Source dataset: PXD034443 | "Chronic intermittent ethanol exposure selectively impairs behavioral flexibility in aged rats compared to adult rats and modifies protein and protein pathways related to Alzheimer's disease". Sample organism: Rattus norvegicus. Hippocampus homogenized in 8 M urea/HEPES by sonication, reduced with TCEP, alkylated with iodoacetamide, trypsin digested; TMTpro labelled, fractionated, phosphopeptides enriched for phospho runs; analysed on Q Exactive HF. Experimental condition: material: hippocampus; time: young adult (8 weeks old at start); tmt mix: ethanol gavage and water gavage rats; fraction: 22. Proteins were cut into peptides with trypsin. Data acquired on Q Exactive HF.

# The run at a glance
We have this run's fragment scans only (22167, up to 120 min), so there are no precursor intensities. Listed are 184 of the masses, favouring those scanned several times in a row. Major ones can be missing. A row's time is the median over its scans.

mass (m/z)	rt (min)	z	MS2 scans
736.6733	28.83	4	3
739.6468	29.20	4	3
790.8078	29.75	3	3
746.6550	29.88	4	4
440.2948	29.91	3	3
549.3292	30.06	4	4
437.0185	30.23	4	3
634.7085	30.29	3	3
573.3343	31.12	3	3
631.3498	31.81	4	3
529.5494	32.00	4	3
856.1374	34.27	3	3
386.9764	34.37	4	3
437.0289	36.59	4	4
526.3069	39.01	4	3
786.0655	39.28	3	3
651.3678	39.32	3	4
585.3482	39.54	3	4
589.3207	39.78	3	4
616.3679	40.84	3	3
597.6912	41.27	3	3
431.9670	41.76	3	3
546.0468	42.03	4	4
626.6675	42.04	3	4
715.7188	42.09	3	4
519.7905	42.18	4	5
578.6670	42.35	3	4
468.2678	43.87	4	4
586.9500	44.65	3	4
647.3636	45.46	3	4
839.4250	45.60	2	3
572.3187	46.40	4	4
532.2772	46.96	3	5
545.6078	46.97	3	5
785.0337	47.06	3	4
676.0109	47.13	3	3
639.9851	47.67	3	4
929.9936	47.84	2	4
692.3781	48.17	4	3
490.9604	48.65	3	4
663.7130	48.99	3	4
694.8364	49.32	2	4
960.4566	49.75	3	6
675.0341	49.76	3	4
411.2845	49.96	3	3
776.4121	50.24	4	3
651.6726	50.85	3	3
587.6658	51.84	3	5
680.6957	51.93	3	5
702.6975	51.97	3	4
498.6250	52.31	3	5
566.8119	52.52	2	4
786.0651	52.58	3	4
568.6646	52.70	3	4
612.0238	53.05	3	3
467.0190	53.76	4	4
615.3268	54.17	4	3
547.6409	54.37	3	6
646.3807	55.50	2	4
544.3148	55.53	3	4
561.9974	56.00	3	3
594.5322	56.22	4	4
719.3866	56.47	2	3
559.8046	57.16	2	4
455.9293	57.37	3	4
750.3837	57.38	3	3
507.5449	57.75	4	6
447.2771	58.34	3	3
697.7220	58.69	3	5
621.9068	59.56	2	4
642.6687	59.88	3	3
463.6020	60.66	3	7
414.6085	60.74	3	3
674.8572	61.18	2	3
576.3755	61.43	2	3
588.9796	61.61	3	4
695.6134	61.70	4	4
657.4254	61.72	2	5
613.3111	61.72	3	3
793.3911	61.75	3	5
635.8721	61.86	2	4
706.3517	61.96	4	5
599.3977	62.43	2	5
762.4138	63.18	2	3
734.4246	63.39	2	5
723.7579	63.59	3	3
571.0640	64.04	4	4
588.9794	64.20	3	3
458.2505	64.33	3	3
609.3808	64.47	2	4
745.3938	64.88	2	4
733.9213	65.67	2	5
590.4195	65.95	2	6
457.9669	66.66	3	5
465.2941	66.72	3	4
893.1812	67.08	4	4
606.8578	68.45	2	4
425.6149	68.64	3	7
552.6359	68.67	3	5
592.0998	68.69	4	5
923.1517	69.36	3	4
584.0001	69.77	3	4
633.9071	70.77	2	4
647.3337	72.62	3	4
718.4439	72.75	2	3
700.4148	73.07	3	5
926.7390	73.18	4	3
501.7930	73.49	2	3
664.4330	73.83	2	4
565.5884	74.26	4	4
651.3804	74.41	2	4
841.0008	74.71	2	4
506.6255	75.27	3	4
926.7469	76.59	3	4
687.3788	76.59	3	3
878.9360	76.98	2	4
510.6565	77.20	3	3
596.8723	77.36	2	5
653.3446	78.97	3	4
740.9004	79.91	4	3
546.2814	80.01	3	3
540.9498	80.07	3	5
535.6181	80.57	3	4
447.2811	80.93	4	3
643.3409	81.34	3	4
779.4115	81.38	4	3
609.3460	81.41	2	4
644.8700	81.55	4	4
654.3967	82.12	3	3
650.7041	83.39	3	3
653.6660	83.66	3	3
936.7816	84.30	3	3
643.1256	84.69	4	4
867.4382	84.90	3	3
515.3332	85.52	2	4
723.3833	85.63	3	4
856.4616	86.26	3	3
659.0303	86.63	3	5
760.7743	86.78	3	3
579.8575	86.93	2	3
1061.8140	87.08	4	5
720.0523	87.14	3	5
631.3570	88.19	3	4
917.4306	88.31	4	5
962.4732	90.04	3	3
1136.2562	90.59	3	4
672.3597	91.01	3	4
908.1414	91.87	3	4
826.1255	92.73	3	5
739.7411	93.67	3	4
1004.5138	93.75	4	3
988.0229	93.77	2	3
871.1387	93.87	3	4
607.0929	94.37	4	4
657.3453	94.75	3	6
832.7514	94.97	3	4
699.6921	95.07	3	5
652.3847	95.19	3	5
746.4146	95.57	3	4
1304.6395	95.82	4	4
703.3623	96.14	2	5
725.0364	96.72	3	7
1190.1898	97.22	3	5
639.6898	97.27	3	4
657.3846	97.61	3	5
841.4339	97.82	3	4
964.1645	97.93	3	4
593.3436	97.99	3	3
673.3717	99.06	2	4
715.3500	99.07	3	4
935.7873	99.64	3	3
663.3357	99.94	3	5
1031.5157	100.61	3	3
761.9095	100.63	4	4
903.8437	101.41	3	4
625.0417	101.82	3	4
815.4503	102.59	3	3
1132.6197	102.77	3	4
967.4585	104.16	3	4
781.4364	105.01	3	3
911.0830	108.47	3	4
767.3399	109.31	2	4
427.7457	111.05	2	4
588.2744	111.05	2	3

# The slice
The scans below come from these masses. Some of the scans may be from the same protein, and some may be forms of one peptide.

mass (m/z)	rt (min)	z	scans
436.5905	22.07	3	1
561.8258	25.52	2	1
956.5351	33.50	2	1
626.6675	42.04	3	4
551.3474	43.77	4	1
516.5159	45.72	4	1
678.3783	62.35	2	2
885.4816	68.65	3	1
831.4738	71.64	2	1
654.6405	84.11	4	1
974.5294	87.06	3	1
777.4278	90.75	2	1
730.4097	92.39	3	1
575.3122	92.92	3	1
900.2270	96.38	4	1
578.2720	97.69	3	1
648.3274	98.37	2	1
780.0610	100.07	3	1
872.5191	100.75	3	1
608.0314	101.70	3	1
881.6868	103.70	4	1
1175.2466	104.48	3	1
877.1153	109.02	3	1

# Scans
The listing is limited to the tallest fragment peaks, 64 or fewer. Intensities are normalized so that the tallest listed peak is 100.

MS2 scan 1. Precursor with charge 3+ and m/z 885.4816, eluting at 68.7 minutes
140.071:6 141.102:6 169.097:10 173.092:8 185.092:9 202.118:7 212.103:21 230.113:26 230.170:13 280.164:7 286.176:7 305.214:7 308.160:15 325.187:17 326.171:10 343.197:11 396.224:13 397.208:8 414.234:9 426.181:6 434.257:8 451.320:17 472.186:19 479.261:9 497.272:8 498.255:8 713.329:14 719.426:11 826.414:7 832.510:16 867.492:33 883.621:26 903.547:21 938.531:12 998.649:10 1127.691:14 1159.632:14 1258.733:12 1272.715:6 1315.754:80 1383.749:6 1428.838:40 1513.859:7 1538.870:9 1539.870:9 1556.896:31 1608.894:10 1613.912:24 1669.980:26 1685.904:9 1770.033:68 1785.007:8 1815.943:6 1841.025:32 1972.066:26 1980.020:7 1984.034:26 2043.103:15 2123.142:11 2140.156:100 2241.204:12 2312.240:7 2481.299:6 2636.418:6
Fragment assignments: -
Candidate peptides: unidentified

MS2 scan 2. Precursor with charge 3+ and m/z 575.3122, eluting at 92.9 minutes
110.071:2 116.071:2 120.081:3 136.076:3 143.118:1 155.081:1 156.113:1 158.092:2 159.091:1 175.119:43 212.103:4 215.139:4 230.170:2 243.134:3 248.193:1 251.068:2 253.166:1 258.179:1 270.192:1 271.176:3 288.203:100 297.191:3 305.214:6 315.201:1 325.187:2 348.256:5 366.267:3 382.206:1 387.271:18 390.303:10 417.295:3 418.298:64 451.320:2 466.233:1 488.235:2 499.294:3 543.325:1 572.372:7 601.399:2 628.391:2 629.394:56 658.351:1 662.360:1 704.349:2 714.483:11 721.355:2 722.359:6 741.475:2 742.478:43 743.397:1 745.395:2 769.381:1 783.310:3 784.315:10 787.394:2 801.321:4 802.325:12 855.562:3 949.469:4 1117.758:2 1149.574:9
Fragment assignments: 175.119 y1, 288.203 y2, 387.271 y3, 418.298 b1, 572.372 b3, 629.394 b4, 742.478 b5, 855.562 b6, 158.092 y1-NH3, 270.192 y2-H2O, 271.176 y2-NH3, 390.303 a1, 601.399 a4, 714.483 a5, 155.081 internal PG, 212.103 internal PGG, 215.139 internal IE-CO, 243.134 internal IE, 251.068 internal C[Trioxidation]V, 325.187 internal PGGI, 305.214 whole tag
Candidate peptides:
1. [TMTpro]-IPGGIIEDSC[Trioxidation]VLR - 85%

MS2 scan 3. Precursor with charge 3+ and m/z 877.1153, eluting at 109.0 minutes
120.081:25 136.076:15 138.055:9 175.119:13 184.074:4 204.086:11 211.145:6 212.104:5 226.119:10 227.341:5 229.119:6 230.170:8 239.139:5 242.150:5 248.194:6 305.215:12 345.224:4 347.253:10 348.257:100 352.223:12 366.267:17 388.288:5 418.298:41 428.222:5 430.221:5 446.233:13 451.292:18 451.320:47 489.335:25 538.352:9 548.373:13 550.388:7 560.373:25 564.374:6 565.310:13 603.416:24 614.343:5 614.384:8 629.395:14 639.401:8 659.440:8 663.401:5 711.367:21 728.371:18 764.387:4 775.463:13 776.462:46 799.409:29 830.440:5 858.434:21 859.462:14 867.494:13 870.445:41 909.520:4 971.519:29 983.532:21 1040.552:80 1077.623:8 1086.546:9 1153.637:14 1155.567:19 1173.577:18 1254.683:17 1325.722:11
Fragment assignments: 175.119 y1, 345.224 y3, 565.310 y5, 728.371 y6, 799.409 y7, 870.445 y8, 983.532 y9, 1040.552 y10, 1153.637 y11, 1254.683 y12, 1325.722 y13, 418.298 b1, 489.335 b2, 560.373 b3, 711.367 b4, 858.434 b5, 971.519 b6, 1086.546 b7, 1173.577 b8, 1155.567 b8-H2O, 830.440 a5, 229.119 internal LD, 242.150 internal GLA, 120.081 Imm-F, 136.076 Imm-Y, 305.215 whole tag
Candidate peptides:
1. [TMTpro]-LAAC[Trioxidation]FLDSMATLGLAAYGYGIR - 90%

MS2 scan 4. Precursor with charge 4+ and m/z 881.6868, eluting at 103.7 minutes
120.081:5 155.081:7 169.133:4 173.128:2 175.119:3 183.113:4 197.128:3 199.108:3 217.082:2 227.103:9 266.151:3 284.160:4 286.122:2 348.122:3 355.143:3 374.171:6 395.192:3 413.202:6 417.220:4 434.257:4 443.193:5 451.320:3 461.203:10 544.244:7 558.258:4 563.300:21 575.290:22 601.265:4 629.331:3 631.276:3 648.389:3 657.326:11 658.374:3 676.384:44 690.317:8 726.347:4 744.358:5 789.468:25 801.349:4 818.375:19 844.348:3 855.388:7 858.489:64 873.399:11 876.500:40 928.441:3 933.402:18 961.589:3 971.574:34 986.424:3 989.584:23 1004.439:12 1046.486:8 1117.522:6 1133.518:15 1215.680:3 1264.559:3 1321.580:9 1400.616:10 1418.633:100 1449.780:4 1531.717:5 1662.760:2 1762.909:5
Fragment assignments: 175.119 y1, 417.220 y4, 575.290 y6, 690.317 y7, 818.375 y8, 933.402 y9, 1046.486 y10, 1133.518 y11, 1264.559 y12, 1321.580 y13, 1418.633 y14, 1531.717 y15, 1662.760 y16, 434.257 b1, 563.300 b2, 676.384 b3, 789.468 b4, 876.500 b5, 989.584 b6, 1215.680 b8, 1449.780 b10, 558.258 y6-NH3, 801.349 y8-NH3, 1400.616 y14-H2O, 658.374 b3-H2O, 858.489 b5-H2O, 971.574 b6-H2O, 648.389 a3, 961.589 a6, 155.081 internal PG, 169.133 internal PV-CO, 197.128 internal PV, 199.108 internal PE-CO, 217.082 internal SE, 227.103 internal PE, 266.151 internal SPV-H2O, 284.160 internal SPV, 286.122 internal PGM, 348.122 internal SEM, 374.171 internal PEF, 413.202 internal PVSE, 461.203 internal PEFS, 544.244 internal PVSEM, 601.265 internal PGMSLD, 657.326 internal PEFSPV, 120.081 Imm-F
Candidate peptides:
1. [TMTpro]-EELISIPEFSPVSEMIPGMSLDQN[Deamidated]GTGNAR - 99%

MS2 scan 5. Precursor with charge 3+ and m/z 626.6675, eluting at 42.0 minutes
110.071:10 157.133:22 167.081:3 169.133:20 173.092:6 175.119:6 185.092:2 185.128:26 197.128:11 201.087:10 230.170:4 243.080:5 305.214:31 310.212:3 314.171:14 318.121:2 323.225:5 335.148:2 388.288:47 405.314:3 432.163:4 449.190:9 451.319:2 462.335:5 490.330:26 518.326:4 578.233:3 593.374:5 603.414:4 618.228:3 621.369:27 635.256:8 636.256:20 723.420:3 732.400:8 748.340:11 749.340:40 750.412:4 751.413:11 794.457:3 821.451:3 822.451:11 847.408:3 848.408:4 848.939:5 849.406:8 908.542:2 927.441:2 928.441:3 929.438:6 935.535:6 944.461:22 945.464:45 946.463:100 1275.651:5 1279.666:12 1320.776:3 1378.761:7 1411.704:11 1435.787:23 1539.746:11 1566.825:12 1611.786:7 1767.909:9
Fragment assignments: 175.119 y1, 335.148 y2, 449.190 y3, 578.233 y4, 635.256 y5, 748.340 y6, 847.408 y7, 944.461 y8, 185.128 b2, 314.171 b3, 318.121 y2-NH3, 432.163 y3-NH3, 618.228 y5-NH3, 927.441 y8-NH3, 157.133 a2, 305.214 whole tag
Candidate peptides:
1. IAEMGK[TMTpro]PVLGENC[Carbamidomethyl]R - 99%

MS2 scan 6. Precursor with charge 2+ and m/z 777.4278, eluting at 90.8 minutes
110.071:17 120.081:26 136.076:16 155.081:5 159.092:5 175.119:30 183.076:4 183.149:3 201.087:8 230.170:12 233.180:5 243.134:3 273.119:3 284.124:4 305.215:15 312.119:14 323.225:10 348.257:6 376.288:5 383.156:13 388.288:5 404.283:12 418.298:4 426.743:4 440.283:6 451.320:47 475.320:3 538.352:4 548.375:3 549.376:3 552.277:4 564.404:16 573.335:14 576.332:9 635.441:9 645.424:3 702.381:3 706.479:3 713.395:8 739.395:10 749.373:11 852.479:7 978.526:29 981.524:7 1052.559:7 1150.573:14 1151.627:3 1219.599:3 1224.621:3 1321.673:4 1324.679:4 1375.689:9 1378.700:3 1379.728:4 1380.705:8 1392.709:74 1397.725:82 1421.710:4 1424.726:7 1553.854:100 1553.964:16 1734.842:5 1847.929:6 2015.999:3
Fragment assignments: 175.119 y1, 573.335 y5, 702.381 y6, 978.526 y8, 1150.573 y10, 404.283 b1, 576.332 b3, 739.395 b4, 852.479 b5, 981.524 b6, 1052.559 b7, 1151.627 b8, 1379.728 b10, 273.119 y2-NH3, 376.288 a1, 1553.854 parent, 136.076 Imm-Y, 305.215 whole tag
Candidate peptides:
1. [TMTpro]-VGDYIEAVLDR - 99%

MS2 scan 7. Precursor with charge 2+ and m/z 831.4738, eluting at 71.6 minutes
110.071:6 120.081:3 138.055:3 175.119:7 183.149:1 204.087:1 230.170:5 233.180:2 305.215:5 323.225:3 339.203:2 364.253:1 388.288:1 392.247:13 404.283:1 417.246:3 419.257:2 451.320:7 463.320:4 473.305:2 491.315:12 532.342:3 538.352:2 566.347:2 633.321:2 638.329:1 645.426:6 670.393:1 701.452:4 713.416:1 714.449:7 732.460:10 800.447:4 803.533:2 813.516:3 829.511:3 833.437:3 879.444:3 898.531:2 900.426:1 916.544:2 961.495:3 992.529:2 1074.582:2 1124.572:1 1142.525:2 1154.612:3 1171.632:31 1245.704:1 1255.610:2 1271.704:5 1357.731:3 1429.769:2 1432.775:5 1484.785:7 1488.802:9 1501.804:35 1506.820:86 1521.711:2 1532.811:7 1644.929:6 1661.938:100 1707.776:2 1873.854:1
Fragment assignments: 175.119 y1, 417.246 y3, 633.321 y5, 833.437 y7, 961.495 y8, 1074.582 y9, 1171.632 y10, 392.247 b1, 491.315 b2, 701.452 b4, 829.511 b5, 916.544 b6, 1245.704 b9, 1154.612 y10-NH3, 473.305 b2-H2O, 898.531 b6-H2O, 364.253 a1, 463.320 a2, 1661.938 parent, 339.203 internal PIQ, 305.215 whole tag
Candidate peptides:
1. [TMTpro]-SVPIQSLSELER - 99%

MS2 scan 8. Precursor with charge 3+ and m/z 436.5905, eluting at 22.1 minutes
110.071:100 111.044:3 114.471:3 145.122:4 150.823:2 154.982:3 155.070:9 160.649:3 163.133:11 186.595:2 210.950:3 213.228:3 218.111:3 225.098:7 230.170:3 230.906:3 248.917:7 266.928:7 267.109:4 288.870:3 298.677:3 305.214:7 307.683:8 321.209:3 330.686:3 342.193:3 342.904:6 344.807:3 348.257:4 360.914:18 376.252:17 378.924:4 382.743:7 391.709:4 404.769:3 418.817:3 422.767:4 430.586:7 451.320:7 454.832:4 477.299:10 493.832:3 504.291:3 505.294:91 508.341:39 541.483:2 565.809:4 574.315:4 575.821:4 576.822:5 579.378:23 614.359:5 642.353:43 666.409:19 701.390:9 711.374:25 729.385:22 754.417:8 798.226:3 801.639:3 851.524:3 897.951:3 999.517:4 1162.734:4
Fragment assignments: 451.320 y1, 508.341 y2, 579.378 y3, 666.409 y4, 376.252 b1, 505.294 b2, 642.353 b3, 729.385 b4, 711.374 b4-H2O, 391.709 b5-H2O++, 348.257 a1, 477.299 a2, 614.359 a3, 701.390 a4, 430.586 parent-H2O+++, 225.098 internal HS, 267.109 internal EH, 110.071 Imm-H, 305.214 whole tag
Candidate peptides:
1. [TMTpro]-AEHSAGK[TMTpro] - 99%

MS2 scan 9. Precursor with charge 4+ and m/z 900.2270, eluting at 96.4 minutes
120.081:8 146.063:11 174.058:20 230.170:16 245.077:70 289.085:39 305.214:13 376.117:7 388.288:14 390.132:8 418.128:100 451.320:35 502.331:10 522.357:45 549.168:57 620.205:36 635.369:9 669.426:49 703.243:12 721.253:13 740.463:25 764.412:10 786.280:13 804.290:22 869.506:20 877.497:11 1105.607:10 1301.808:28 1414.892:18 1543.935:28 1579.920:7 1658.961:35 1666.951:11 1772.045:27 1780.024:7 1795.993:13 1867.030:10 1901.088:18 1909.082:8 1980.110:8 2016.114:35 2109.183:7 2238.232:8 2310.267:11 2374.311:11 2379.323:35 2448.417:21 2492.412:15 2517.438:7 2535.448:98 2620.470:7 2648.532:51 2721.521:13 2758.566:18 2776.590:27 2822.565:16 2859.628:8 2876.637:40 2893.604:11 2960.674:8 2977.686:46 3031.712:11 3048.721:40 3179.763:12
Fragment assignments: 451.320 y1, 522.357 y2, 669.426 y3, 740.463 y4, 869.506 y5, 1301.808 y6, 1414.892 y7, 1543.935 y8, 1658.961 y9, 1772.045 y10, 1901.088 y11, 2016.114 y12, 2448.417 y13, 2535.448 y14, 2648.532 y15, 2776.590 y16, 174.058 b1, 289.085 b2, 418.128 b3, 549.168 b4, 620.205 b5, 721.253 b6, 2517.438 y14-H2O, 2758.566 y16-H2O, 2859.628 y17-H2O, 2960.674 y18-H2O, 3031.712 y19-H2O, 703.243 b6-H2O, 804.290 b7-H2O, 146.063 a1, 390.132 a3, 245.077 internal DE, 376.117 internal DEM, 635.369 internal SK[TMTpro]D, 764.412 internal SK[TMTpro]DE, 120.081 Imm-F, 305.214 whole tag
Candidate peptides:
1. [Acetyl]-MDEMATTQISK[TMTpro]DELDELK[TMTpro]EAFAK[TMTpro] - 99%

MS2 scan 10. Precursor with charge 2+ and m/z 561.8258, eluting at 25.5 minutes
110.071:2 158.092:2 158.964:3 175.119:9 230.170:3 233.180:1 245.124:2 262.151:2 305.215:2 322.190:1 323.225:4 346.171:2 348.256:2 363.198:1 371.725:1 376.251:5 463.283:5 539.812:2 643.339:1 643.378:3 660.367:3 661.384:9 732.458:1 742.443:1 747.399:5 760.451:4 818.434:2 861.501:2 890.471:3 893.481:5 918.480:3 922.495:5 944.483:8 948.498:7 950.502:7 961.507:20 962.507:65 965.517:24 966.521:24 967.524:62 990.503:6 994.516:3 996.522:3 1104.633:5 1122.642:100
Fragment assignments: 175.119 y1, 262.151 y2, 363.198 y3, 660.367 y6, 747.399 y7, 376.251 b1, 463.283 b2, 661.384 b4, 760.451 b5, 861.501 b6, 158.092 y1-NH3, 245.124 y2-NH3, 346.171 y3-NH3, 643.339 y6-NH3, 643.378 b4-H2O, 742.443 b5-H2O, 348.256 a1, 732.458 a5, 1122.642 parent, 305.215 whole tag
Candidate peptides:
1. [TMTpro]-ASPTVTSR - 90%

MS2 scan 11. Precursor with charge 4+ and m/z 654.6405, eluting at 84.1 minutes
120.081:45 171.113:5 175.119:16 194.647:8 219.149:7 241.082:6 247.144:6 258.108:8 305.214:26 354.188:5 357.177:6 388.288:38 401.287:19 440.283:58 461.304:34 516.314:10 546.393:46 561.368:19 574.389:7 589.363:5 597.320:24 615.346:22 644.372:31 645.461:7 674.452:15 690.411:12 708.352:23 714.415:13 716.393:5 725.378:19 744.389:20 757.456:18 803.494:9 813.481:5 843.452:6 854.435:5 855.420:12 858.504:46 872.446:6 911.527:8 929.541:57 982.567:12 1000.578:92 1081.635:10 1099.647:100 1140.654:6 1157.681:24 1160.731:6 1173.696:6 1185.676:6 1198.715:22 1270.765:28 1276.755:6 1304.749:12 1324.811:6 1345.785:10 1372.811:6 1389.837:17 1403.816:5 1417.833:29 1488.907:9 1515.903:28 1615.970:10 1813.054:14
Fragment assignments: 175.119 y1, 401.287 y3, 516.314 y4, 644.372 y5, 757.456 y6, 858.504 y7, 929.541 y8, 1000.578 y9, 1099.647 y10, 1198.715 y11, 1345.785 y12, 1270.765 b5, 1417.833 b6, 1615.970 b8, 911.527 y8-H2O, 982.567 y9-H2O, 1081.635 y10-H2O, 1389.837 a6, 171.113 internal VA, 219.149 internal FV-CO, 247.144 internal FV, 258.108 internal QE, 357.177 internal LQD, 561.368 internal K[TMTpro]Q, 690.411 internal K[TMTpro]QE, 120.081 Imm-F, 305.214 whole tag
Candidate peptides:
1. [TMTpro]-LK[TMTpro]QEYFVVAATLQDIIR - 99%

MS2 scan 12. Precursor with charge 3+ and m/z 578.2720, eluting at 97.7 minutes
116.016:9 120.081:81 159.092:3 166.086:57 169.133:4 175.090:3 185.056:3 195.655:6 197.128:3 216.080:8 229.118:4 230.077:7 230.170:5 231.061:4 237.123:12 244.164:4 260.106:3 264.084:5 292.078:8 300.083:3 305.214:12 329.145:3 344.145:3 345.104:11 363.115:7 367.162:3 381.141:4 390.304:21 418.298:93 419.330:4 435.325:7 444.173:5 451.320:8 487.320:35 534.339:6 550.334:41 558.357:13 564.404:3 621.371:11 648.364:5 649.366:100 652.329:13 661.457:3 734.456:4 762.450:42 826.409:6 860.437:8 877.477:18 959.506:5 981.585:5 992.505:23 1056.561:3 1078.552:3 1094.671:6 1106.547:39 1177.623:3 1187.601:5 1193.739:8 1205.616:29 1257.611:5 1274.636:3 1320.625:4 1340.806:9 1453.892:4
Fragment assignments: 166.086 y1, 237.123 y2, 418.298 b1, 649.366 b3, 762.450 b4, 877.477 b5, 992.505 b6, 1106.547 b7, 1205.616 b8, 1187.601 b8-H2O, 390.304 a1, 550.334 a2, 621.371 a3, 734.456 a4, 1078.552 a7, 1177.623 a8, 229.118 internal LD, 230.077 internal DN, 231.061 internal DD, 260.106 internal VC[Carbamidomethyl], 264.084 internal C[Carbamidomethyl]M-CO, 292.078 internal C[Carbamidomethyl]M, 329.145 internal DNV, 344.145 internal LDD, 345.104 internal DDN, 363.115 internal C[Carbamidomethyl]MA, 444.173 internal DDNV, 120.081 Imm-F, 305.214 whole tag
Candidate peptides:
1. [TMTpro]-IC[Carbamidomethyl]ALDDNVC[Carbamidomethyl]MAF - 99%

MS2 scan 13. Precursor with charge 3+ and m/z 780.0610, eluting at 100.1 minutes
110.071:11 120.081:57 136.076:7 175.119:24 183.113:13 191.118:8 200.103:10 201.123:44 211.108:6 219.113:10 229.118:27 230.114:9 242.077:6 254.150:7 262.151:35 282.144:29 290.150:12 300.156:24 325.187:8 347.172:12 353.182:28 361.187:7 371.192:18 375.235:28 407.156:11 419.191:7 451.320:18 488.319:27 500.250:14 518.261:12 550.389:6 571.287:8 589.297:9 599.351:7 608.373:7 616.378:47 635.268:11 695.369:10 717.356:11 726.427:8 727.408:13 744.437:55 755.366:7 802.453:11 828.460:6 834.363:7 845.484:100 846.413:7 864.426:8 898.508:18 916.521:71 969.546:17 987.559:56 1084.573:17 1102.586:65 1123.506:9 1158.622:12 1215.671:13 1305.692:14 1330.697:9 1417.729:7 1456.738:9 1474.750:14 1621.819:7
Fragment assignments: -
Candidate peptides: no reliable match

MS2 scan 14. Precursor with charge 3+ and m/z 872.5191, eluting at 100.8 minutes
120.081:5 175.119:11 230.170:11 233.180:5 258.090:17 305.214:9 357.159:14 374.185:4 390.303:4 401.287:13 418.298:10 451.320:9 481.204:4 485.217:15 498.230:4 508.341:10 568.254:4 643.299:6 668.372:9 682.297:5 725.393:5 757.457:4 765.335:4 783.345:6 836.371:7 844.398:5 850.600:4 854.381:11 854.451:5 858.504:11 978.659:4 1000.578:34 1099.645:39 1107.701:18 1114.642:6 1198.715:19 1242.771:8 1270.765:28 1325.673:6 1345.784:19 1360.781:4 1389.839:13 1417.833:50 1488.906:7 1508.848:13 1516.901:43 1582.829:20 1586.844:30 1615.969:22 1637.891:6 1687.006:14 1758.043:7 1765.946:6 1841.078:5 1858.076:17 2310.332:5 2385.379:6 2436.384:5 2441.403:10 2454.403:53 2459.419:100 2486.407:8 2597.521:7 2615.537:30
The same neutral mass as scan 11, in a different charge state, but 17 min later. The peaks in common include that scan's y1, y3, y6, y7, y9, y10, y11 and y12.
Fragment assignments: 175.119 y1, 401.287 y3, 757.457 y6, 858.504 y7, 1000.578 y9, 1099.645 y10, 1198.715 y11, 1345.784 y12, 1508.848 y13, 1637.891 y14, 1765.946 y15, 418.298 b1, 850.600 b2, 978.659 b3, 1107.701 b4, 1270.765 b5, 1417.833 b6, 1516.901 b7, 1615.969 b8, 1687.006 b9, 1758.043 b10, 1841.078 b11-H2O, 2310.332 b15-H2O, 390.303 a1, 1242.771 a5, 1389.839 a6, 1488.906 a7, 2615.537 parent, 120.081 Imm-F, 305.214 whole tag
Candidate peptides:
1. [TMTpro]-LK[TMTpro]QEYFVVAATLQDIIR - 99%

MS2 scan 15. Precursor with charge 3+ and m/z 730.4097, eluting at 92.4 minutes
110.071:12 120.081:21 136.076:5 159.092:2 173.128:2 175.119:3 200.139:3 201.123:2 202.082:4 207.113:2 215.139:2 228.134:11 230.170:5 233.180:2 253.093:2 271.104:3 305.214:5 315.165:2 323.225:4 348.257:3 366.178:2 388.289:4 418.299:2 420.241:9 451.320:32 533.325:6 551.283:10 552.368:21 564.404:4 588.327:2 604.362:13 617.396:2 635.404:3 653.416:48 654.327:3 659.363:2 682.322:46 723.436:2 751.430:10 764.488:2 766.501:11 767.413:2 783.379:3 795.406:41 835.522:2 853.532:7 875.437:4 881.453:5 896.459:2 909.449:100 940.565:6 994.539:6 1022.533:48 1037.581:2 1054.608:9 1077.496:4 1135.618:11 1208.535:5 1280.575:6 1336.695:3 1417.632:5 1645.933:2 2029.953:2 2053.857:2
Fragment assignments: 451.320 y1, 552.368 y2, 653.416 y3, 766.501 y4, 853.532 y5, 940.565 y6, 1054.608 y7, 420.241 b1, 551.283 b2, 682.322 b3, 795.406 b4, 909.449 b5, 1022.533 b6, 1135.618 b7, 1336.695 b9, 635.404 y3-H2O, 835.522 y5-H2O, 1037.581 y7-NH3, 654.327 a3, 767.413 a4, 881.453 a5, 994.539 a6, 173.128 internal SI-CO, 200.139 internal LN-CO, 201.123 internal SI, 202.082 internal NS, 215.139 internal IT, 228.134 internal LN, 315.165 internal INS, 305.214 whole tag
Candidate peptides:
1. [TMTpro]-DMMLNIINSSITTK[TMTpro] - 99%

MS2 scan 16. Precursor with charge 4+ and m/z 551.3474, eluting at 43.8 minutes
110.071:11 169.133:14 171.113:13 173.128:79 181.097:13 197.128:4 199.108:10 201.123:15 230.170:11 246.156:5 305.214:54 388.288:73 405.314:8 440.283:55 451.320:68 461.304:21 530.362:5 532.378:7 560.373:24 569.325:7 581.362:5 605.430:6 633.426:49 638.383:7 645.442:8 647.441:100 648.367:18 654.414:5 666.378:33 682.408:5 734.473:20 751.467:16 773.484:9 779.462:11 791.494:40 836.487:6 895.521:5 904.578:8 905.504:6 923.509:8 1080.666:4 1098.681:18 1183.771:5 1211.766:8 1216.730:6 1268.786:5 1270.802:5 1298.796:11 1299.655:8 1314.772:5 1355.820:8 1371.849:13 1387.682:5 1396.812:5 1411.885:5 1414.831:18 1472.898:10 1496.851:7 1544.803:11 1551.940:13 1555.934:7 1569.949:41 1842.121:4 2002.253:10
Fragment assignments: 451.320 y1, 647.441 y3, 734.473 y4, 791.494 y5, 904.578 y6, 1298.796 b6, 1411.885 b7, 1555.934 b9, 532.378 y2-H2O, 773.484 y5-H2O, 1270.802 a6, 305.214 whole tag
Candidate peptides:
1. [TMTpro]-TVK[TMTpro]PTYIGSPVK[TMTpro] - 90%

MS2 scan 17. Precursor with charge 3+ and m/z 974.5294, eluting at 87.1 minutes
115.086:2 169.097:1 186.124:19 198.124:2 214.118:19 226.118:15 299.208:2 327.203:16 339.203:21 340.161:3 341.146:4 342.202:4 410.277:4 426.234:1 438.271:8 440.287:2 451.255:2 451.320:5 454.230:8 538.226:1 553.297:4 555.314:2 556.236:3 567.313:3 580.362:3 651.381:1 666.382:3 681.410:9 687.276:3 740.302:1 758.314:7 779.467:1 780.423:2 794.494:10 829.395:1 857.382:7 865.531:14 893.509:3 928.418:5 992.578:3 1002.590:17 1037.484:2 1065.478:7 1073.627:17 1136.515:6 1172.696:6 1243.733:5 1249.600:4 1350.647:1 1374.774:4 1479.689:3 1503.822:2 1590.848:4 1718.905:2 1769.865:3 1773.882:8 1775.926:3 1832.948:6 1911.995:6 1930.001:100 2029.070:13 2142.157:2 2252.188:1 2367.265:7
Fragment assignments: 451.320 y1, 580.362 y2, 681.410 y3, 794.494 y4, 865.531 y5, 1002.590 y6, 1073.627 y7, 1172.696 y8, 1243.733 y9, 1374.774 y10, 1503.822 y11, 1590.848 y12, 1718.905 y14, 1775.926 y15, 1832.948 y16, 1930.001 y17, 2029.070 y18, 2142.157 y19, 2367.265 y21, 214.118 b2, 327.203 b3, 440.287 b4, 555.314 b5, 780.423 b7, 893.509 b8, 992.578 b9, 1911.995 y17-H2O, 2252.188 y20-H2O, 186.124 a2, 299.208 a3, 198.124 internal PQ-CO, 226.118 internal PQ, 339.203 internal PQL, 340.161 internal PGGGA, 341.146 internal DPQ, 342.202 internal LLD, 438.271 internal PQLV, 454.230 internal LDPQ
Candidate peptides:
1. NVLLDPQLVPGGGASEMAVAHALTEK[TMTpro] - 99%

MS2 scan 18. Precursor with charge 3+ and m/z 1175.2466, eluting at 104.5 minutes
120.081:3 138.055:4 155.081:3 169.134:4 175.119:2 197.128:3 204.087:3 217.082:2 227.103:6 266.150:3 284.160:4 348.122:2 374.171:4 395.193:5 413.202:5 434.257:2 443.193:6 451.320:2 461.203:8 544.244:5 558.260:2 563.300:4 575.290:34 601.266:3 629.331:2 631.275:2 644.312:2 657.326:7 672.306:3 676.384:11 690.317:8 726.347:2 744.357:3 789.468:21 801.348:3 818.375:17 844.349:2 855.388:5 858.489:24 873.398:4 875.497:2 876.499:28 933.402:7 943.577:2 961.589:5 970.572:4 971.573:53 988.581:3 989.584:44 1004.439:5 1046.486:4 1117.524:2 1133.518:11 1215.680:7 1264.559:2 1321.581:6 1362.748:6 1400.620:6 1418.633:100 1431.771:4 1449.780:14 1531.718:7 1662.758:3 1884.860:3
Same neutral mass as scan 4, at another charge. The peaks in common include that scan's y9, y10, y11, y12, y13, y14, y15 and y16.
Fragment assignments: 175.119 y1, 575.290 y6, 690.317 y7, 818.375 y8, 933.402 y9, 1046.486 y10, 1133.518 y11, 1264.559 y12, 1321.581 y13, 1418.633 y14, 1531.718 y15, 1662.758 y16, 434.257 b1, 563.300 b2, 676.384 b3, 789.468 b4, 876.499 b5, 989.584 b6, 1215.680 b8, 1362.748 b9, 1449.780 b10, 558.260 y6-NH3, 672.306 y7-H2O, 801.348 y8-NH3, 1400.620 y14-H2O, 858.489 b5-H2O, 971.573 b6-H2O, 1431.771 b10-H2O, 961.589 a6, 155.081 internal PG, 169.134 internal PV-CO, 197.128 internal PV, 217.082 internal SE, 227.103 internal PE, 266.150 internal SPV-H2O, 284.160 internal SPV, 348.122 internal SEM, 374.171 internal PEF, 413.202 internal PVSE, 461.203 internal PEFS, 544.244 internal PVSEM, 601.266 internal PGMSLD, 657.326 internal PEFSPV, 120.081 Imm-F
Candidate peptides:
1. [TMTpro]-EELISIPEFSPVSEMIPGMSLDQN[Deamidated]GTGNAR - 99%

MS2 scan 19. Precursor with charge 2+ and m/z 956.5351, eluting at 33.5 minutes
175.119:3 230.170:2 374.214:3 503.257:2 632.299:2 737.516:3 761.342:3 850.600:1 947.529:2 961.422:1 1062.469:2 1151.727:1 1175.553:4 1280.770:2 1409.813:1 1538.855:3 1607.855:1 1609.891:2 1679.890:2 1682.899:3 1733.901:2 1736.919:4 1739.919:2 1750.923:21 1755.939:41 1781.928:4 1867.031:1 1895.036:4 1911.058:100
Fragment assignments: 175.119 y1, 374.214 y3, 503.257 y4, 632.299 y5, 761.342 y6, 961.422 y8, 1062.469 y9, 1175.553 y10, 737.516 b1, 850.600 b2, 1151.727 b5, 1280.770 b6, 1409.813 b7, 1538.855 b8, 1609.891 b9, 947.529 parent-H2O++
Candidate peptides:
1. [TMTpro]-K[TMTpro]LTAEEEEAQR - 99%

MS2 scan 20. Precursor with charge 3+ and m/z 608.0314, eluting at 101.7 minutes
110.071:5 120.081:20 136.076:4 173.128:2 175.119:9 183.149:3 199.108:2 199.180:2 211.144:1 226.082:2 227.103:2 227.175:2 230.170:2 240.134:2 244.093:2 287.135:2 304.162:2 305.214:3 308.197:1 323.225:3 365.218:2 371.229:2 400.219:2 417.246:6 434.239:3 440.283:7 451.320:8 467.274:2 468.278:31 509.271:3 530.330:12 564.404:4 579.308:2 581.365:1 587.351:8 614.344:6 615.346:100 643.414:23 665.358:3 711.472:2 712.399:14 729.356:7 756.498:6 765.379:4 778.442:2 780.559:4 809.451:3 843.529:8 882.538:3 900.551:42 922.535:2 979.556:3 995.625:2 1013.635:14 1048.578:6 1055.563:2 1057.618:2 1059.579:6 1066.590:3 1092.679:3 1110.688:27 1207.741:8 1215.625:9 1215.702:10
Fragment assignments: 175.119 y1, 304.162 y2, 417.246 y3, 530.330 y4, 643.414 y5, 756.498 y6, 843.529 y7, 900.551 y8, 1013.635 y9, 1110.688 y10, 1207.741 y11, 468.278 b1, 615.346 b2, 712.399 b3, 809.451 b4, 922.535 b5, 979.556 b6, 1066.590 b7, 287.135 y2-NH3, 400.219 y3-NH3, 882.538 y8-H2O, 995.625 y9-H2O, 1092.679 y10-H2O, 1048.578 b7-H2O, 440.283 a1, 587.351 a2, 183.149 internal PL-CO, 199.180 internal IL-CO, 211.144 internal PL, 227.175 internal IL, 308.197 internal PPL, 365.218 internal PPLG, 371.229 internal LGSI, 581.365 internal PLGSIL, 120.081 Imm-F, 136.076 Imm-Y, 305.214 whole tag
Candidate peptides:
1. [TMTpro]-YFPPLGSILILER - 99%

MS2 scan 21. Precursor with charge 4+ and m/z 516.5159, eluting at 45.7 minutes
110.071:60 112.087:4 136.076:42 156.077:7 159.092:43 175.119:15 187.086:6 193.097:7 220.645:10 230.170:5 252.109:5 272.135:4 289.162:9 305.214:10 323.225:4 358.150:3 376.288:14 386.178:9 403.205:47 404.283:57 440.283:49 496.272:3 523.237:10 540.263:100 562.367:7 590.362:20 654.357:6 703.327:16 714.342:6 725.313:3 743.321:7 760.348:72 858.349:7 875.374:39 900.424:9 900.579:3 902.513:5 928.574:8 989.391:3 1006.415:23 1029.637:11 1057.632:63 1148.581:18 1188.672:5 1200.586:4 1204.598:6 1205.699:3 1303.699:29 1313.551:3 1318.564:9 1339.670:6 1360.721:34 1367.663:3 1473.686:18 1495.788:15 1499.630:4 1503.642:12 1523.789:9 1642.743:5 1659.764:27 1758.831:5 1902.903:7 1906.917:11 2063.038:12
Fragment assignments: -
Candidate peptides: unassigned

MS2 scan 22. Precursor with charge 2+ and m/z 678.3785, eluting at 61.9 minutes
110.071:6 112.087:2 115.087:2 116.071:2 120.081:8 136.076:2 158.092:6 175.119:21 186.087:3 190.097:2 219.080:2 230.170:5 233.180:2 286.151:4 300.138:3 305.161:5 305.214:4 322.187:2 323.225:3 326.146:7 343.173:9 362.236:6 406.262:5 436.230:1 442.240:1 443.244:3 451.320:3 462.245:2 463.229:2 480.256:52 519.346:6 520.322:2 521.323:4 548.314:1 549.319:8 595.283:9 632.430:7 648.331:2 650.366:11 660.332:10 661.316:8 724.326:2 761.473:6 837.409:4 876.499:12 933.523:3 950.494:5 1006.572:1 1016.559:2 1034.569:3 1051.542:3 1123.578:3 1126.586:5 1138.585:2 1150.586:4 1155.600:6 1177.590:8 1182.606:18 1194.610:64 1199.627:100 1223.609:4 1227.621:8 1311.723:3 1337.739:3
Fragment assignments: 175.119 y1, 322.187 y2, 480.256 y4, 595.283 y5, 724.326 y6, 837.409 y7, 950.494 y8, 406.262 b1, 519.346 b2, 632.430 b3, 761.473 b4, 876.499 b5, 933.523 b6, 1034.569 b7, 158.092 y1-NH3, 305.161 y2-NH3, 462.245 y4-H2O, 463.229 y4-NH3, 1016.559 b7-H2O, 1006.572 a7, 112.087 Imm-R-NH3, 120.081 Imm-F, 305.214 whole tag
Candidate peptides:
1. [TMTpro]-TLLEDGTFR - 99%

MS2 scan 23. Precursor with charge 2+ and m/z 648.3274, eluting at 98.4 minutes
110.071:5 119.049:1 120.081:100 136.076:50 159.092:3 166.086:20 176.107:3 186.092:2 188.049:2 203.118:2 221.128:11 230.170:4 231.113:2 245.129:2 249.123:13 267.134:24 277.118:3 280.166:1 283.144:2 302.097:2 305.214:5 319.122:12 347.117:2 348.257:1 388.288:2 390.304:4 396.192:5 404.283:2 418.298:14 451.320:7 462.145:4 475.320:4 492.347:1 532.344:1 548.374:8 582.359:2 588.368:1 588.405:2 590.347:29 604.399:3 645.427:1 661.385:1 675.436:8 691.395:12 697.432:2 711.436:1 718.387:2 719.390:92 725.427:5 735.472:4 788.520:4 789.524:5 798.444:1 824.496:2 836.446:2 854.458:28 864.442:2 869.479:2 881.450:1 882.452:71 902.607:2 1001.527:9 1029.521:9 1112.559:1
Fragment assignments: 166.086 y1, 267.134 y2, 418.298 b1, 475.320 b2, 590.347 b3, 719.390 b4, 882.452 b5, 1029.521 b6, 249.123 y2-H2O, 396.192 y3-H2O, 864.442 b5-H2O, 1112.559 b7-H2O, 390.304 a1, 691.395 a4, 854.458 a5, 1001.527 a6, 302.097 internal GDE, 120.081 Imm-F, 136.076 Imm-Y, 305.214 whole tag
Candidate peptides:
1. [TMTpro]-IGDEYFTF - 99%

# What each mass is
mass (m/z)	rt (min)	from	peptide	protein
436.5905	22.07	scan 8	[TMTpro]-AEHSAGK[TMTpro]	Map7d2
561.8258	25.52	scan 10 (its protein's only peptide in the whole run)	[TMTpro]-ASPTVTSR	Uqcr10 (rests on one peptide)
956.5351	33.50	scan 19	[TMTpro]-K[TMTpro]LTAEEEEAQR	Slc8a2
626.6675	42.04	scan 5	IAEMGK[TMTpro]PVLGENC[Carbamidomethyl]R	Slc8a2
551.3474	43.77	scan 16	[TMTpro]-TVK[TMTpro]PTYIGSPVK[TMTpro]	Map7d2
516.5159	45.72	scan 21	no label	-
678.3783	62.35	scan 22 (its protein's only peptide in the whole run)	[TMTpro]-TLLEDGTFR	Nmral1 (rests on one peptide)
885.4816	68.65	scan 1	no label	-
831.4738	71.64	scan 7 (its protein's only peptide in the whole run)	[TMTpro]-SVPIQSLSELER	Arhgap6 (rests on one peptide)
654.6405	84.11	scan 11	[TMTpro]-LK[TMTpro]QEYFVVAATLQDIIR	Pygb (or a close relative)
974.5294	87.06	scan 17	NVLLDPQLVPGGGASEMAVAHALTEK[TMTpro]	Cct3
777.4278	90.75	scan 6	[TMTpro]-VGDYIEAVLDR	Pygb
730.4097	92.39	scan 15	[TMTpro]-DMMLNIINSSITTK[TMTpro]	Cct3
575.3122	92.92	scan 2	[TMTpro]-IPGGIIEDSC[Trioxidation]VLR	Cct3
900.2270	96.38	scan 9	[Acetyl]-MDEMATTQISK[TMTpro]DELDELK[TMTpro]EAFAK[TMTpro]	Pls3
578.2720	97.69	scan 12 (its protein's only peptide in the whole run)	[TMTpro]-IC[Carbamidomethyl]ALDDNVC[Carbamidomethyl]MAF	Proteasome subunit alpha type (A6KMC6) (rests on one peptide)
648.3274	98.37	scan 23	[TMTpro]-IGDEYFTF	Cct3
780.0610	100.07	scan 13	no label	-
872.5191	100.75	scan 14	[TMTpro]-LK[TMTpro]QEYFVVAATLQDIIR	Pygb (or a close relative)
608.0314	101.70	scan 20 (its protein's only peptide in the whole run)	[TMTpro]-YFPPLGSILILER	Nol9 (rests on one peptide)
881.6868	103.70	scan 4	[TMTpro]-EELISIPEFSPVSEMIPGMSLDQN[Deamidated]GTGNAR	Map7d2
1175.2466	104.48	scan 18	[TMTpro]-EELISIPEFSPVSEMIPGMSLDQN[Deamidated]GTGNAR	Map7d2
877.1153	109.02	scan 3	[TMTpro]-LAAC[Trioxidation]FLDSMATLGLAAYGYGIR	Pygb (or a close relative)

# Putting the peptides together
- Scans 2, 15, 17 and 23: 4 peptides of T-complex protein 1 subunit gamma (Cct3, Q6P502). These scans cover residues 150-163, 204-216, 355-362 and 400-425 of its 545 residues.
- Scans 3, 6, 11 and 14: 3 peptides of Glycogen phosphorylase, brain form (Pygb, P53534). These scans cover residues 140-161, 260-270 and 294-310 of its 838 residues. 2 of the peptides could also come from a close relative.
- Scans 4, 8, 16 and 18: 3 peptides of MAP7 domain-containing protein 2 (Map7d2, D4A4L4). These scans cover residues 333-344, 416-422 and 686-715 of its 763 residues.
- Scans 5 and 19: 2 peptides of Sodium/calcium exchanger 2 (Slc8a2, P48768). These scans cover residues 634-658 of its 921 residues.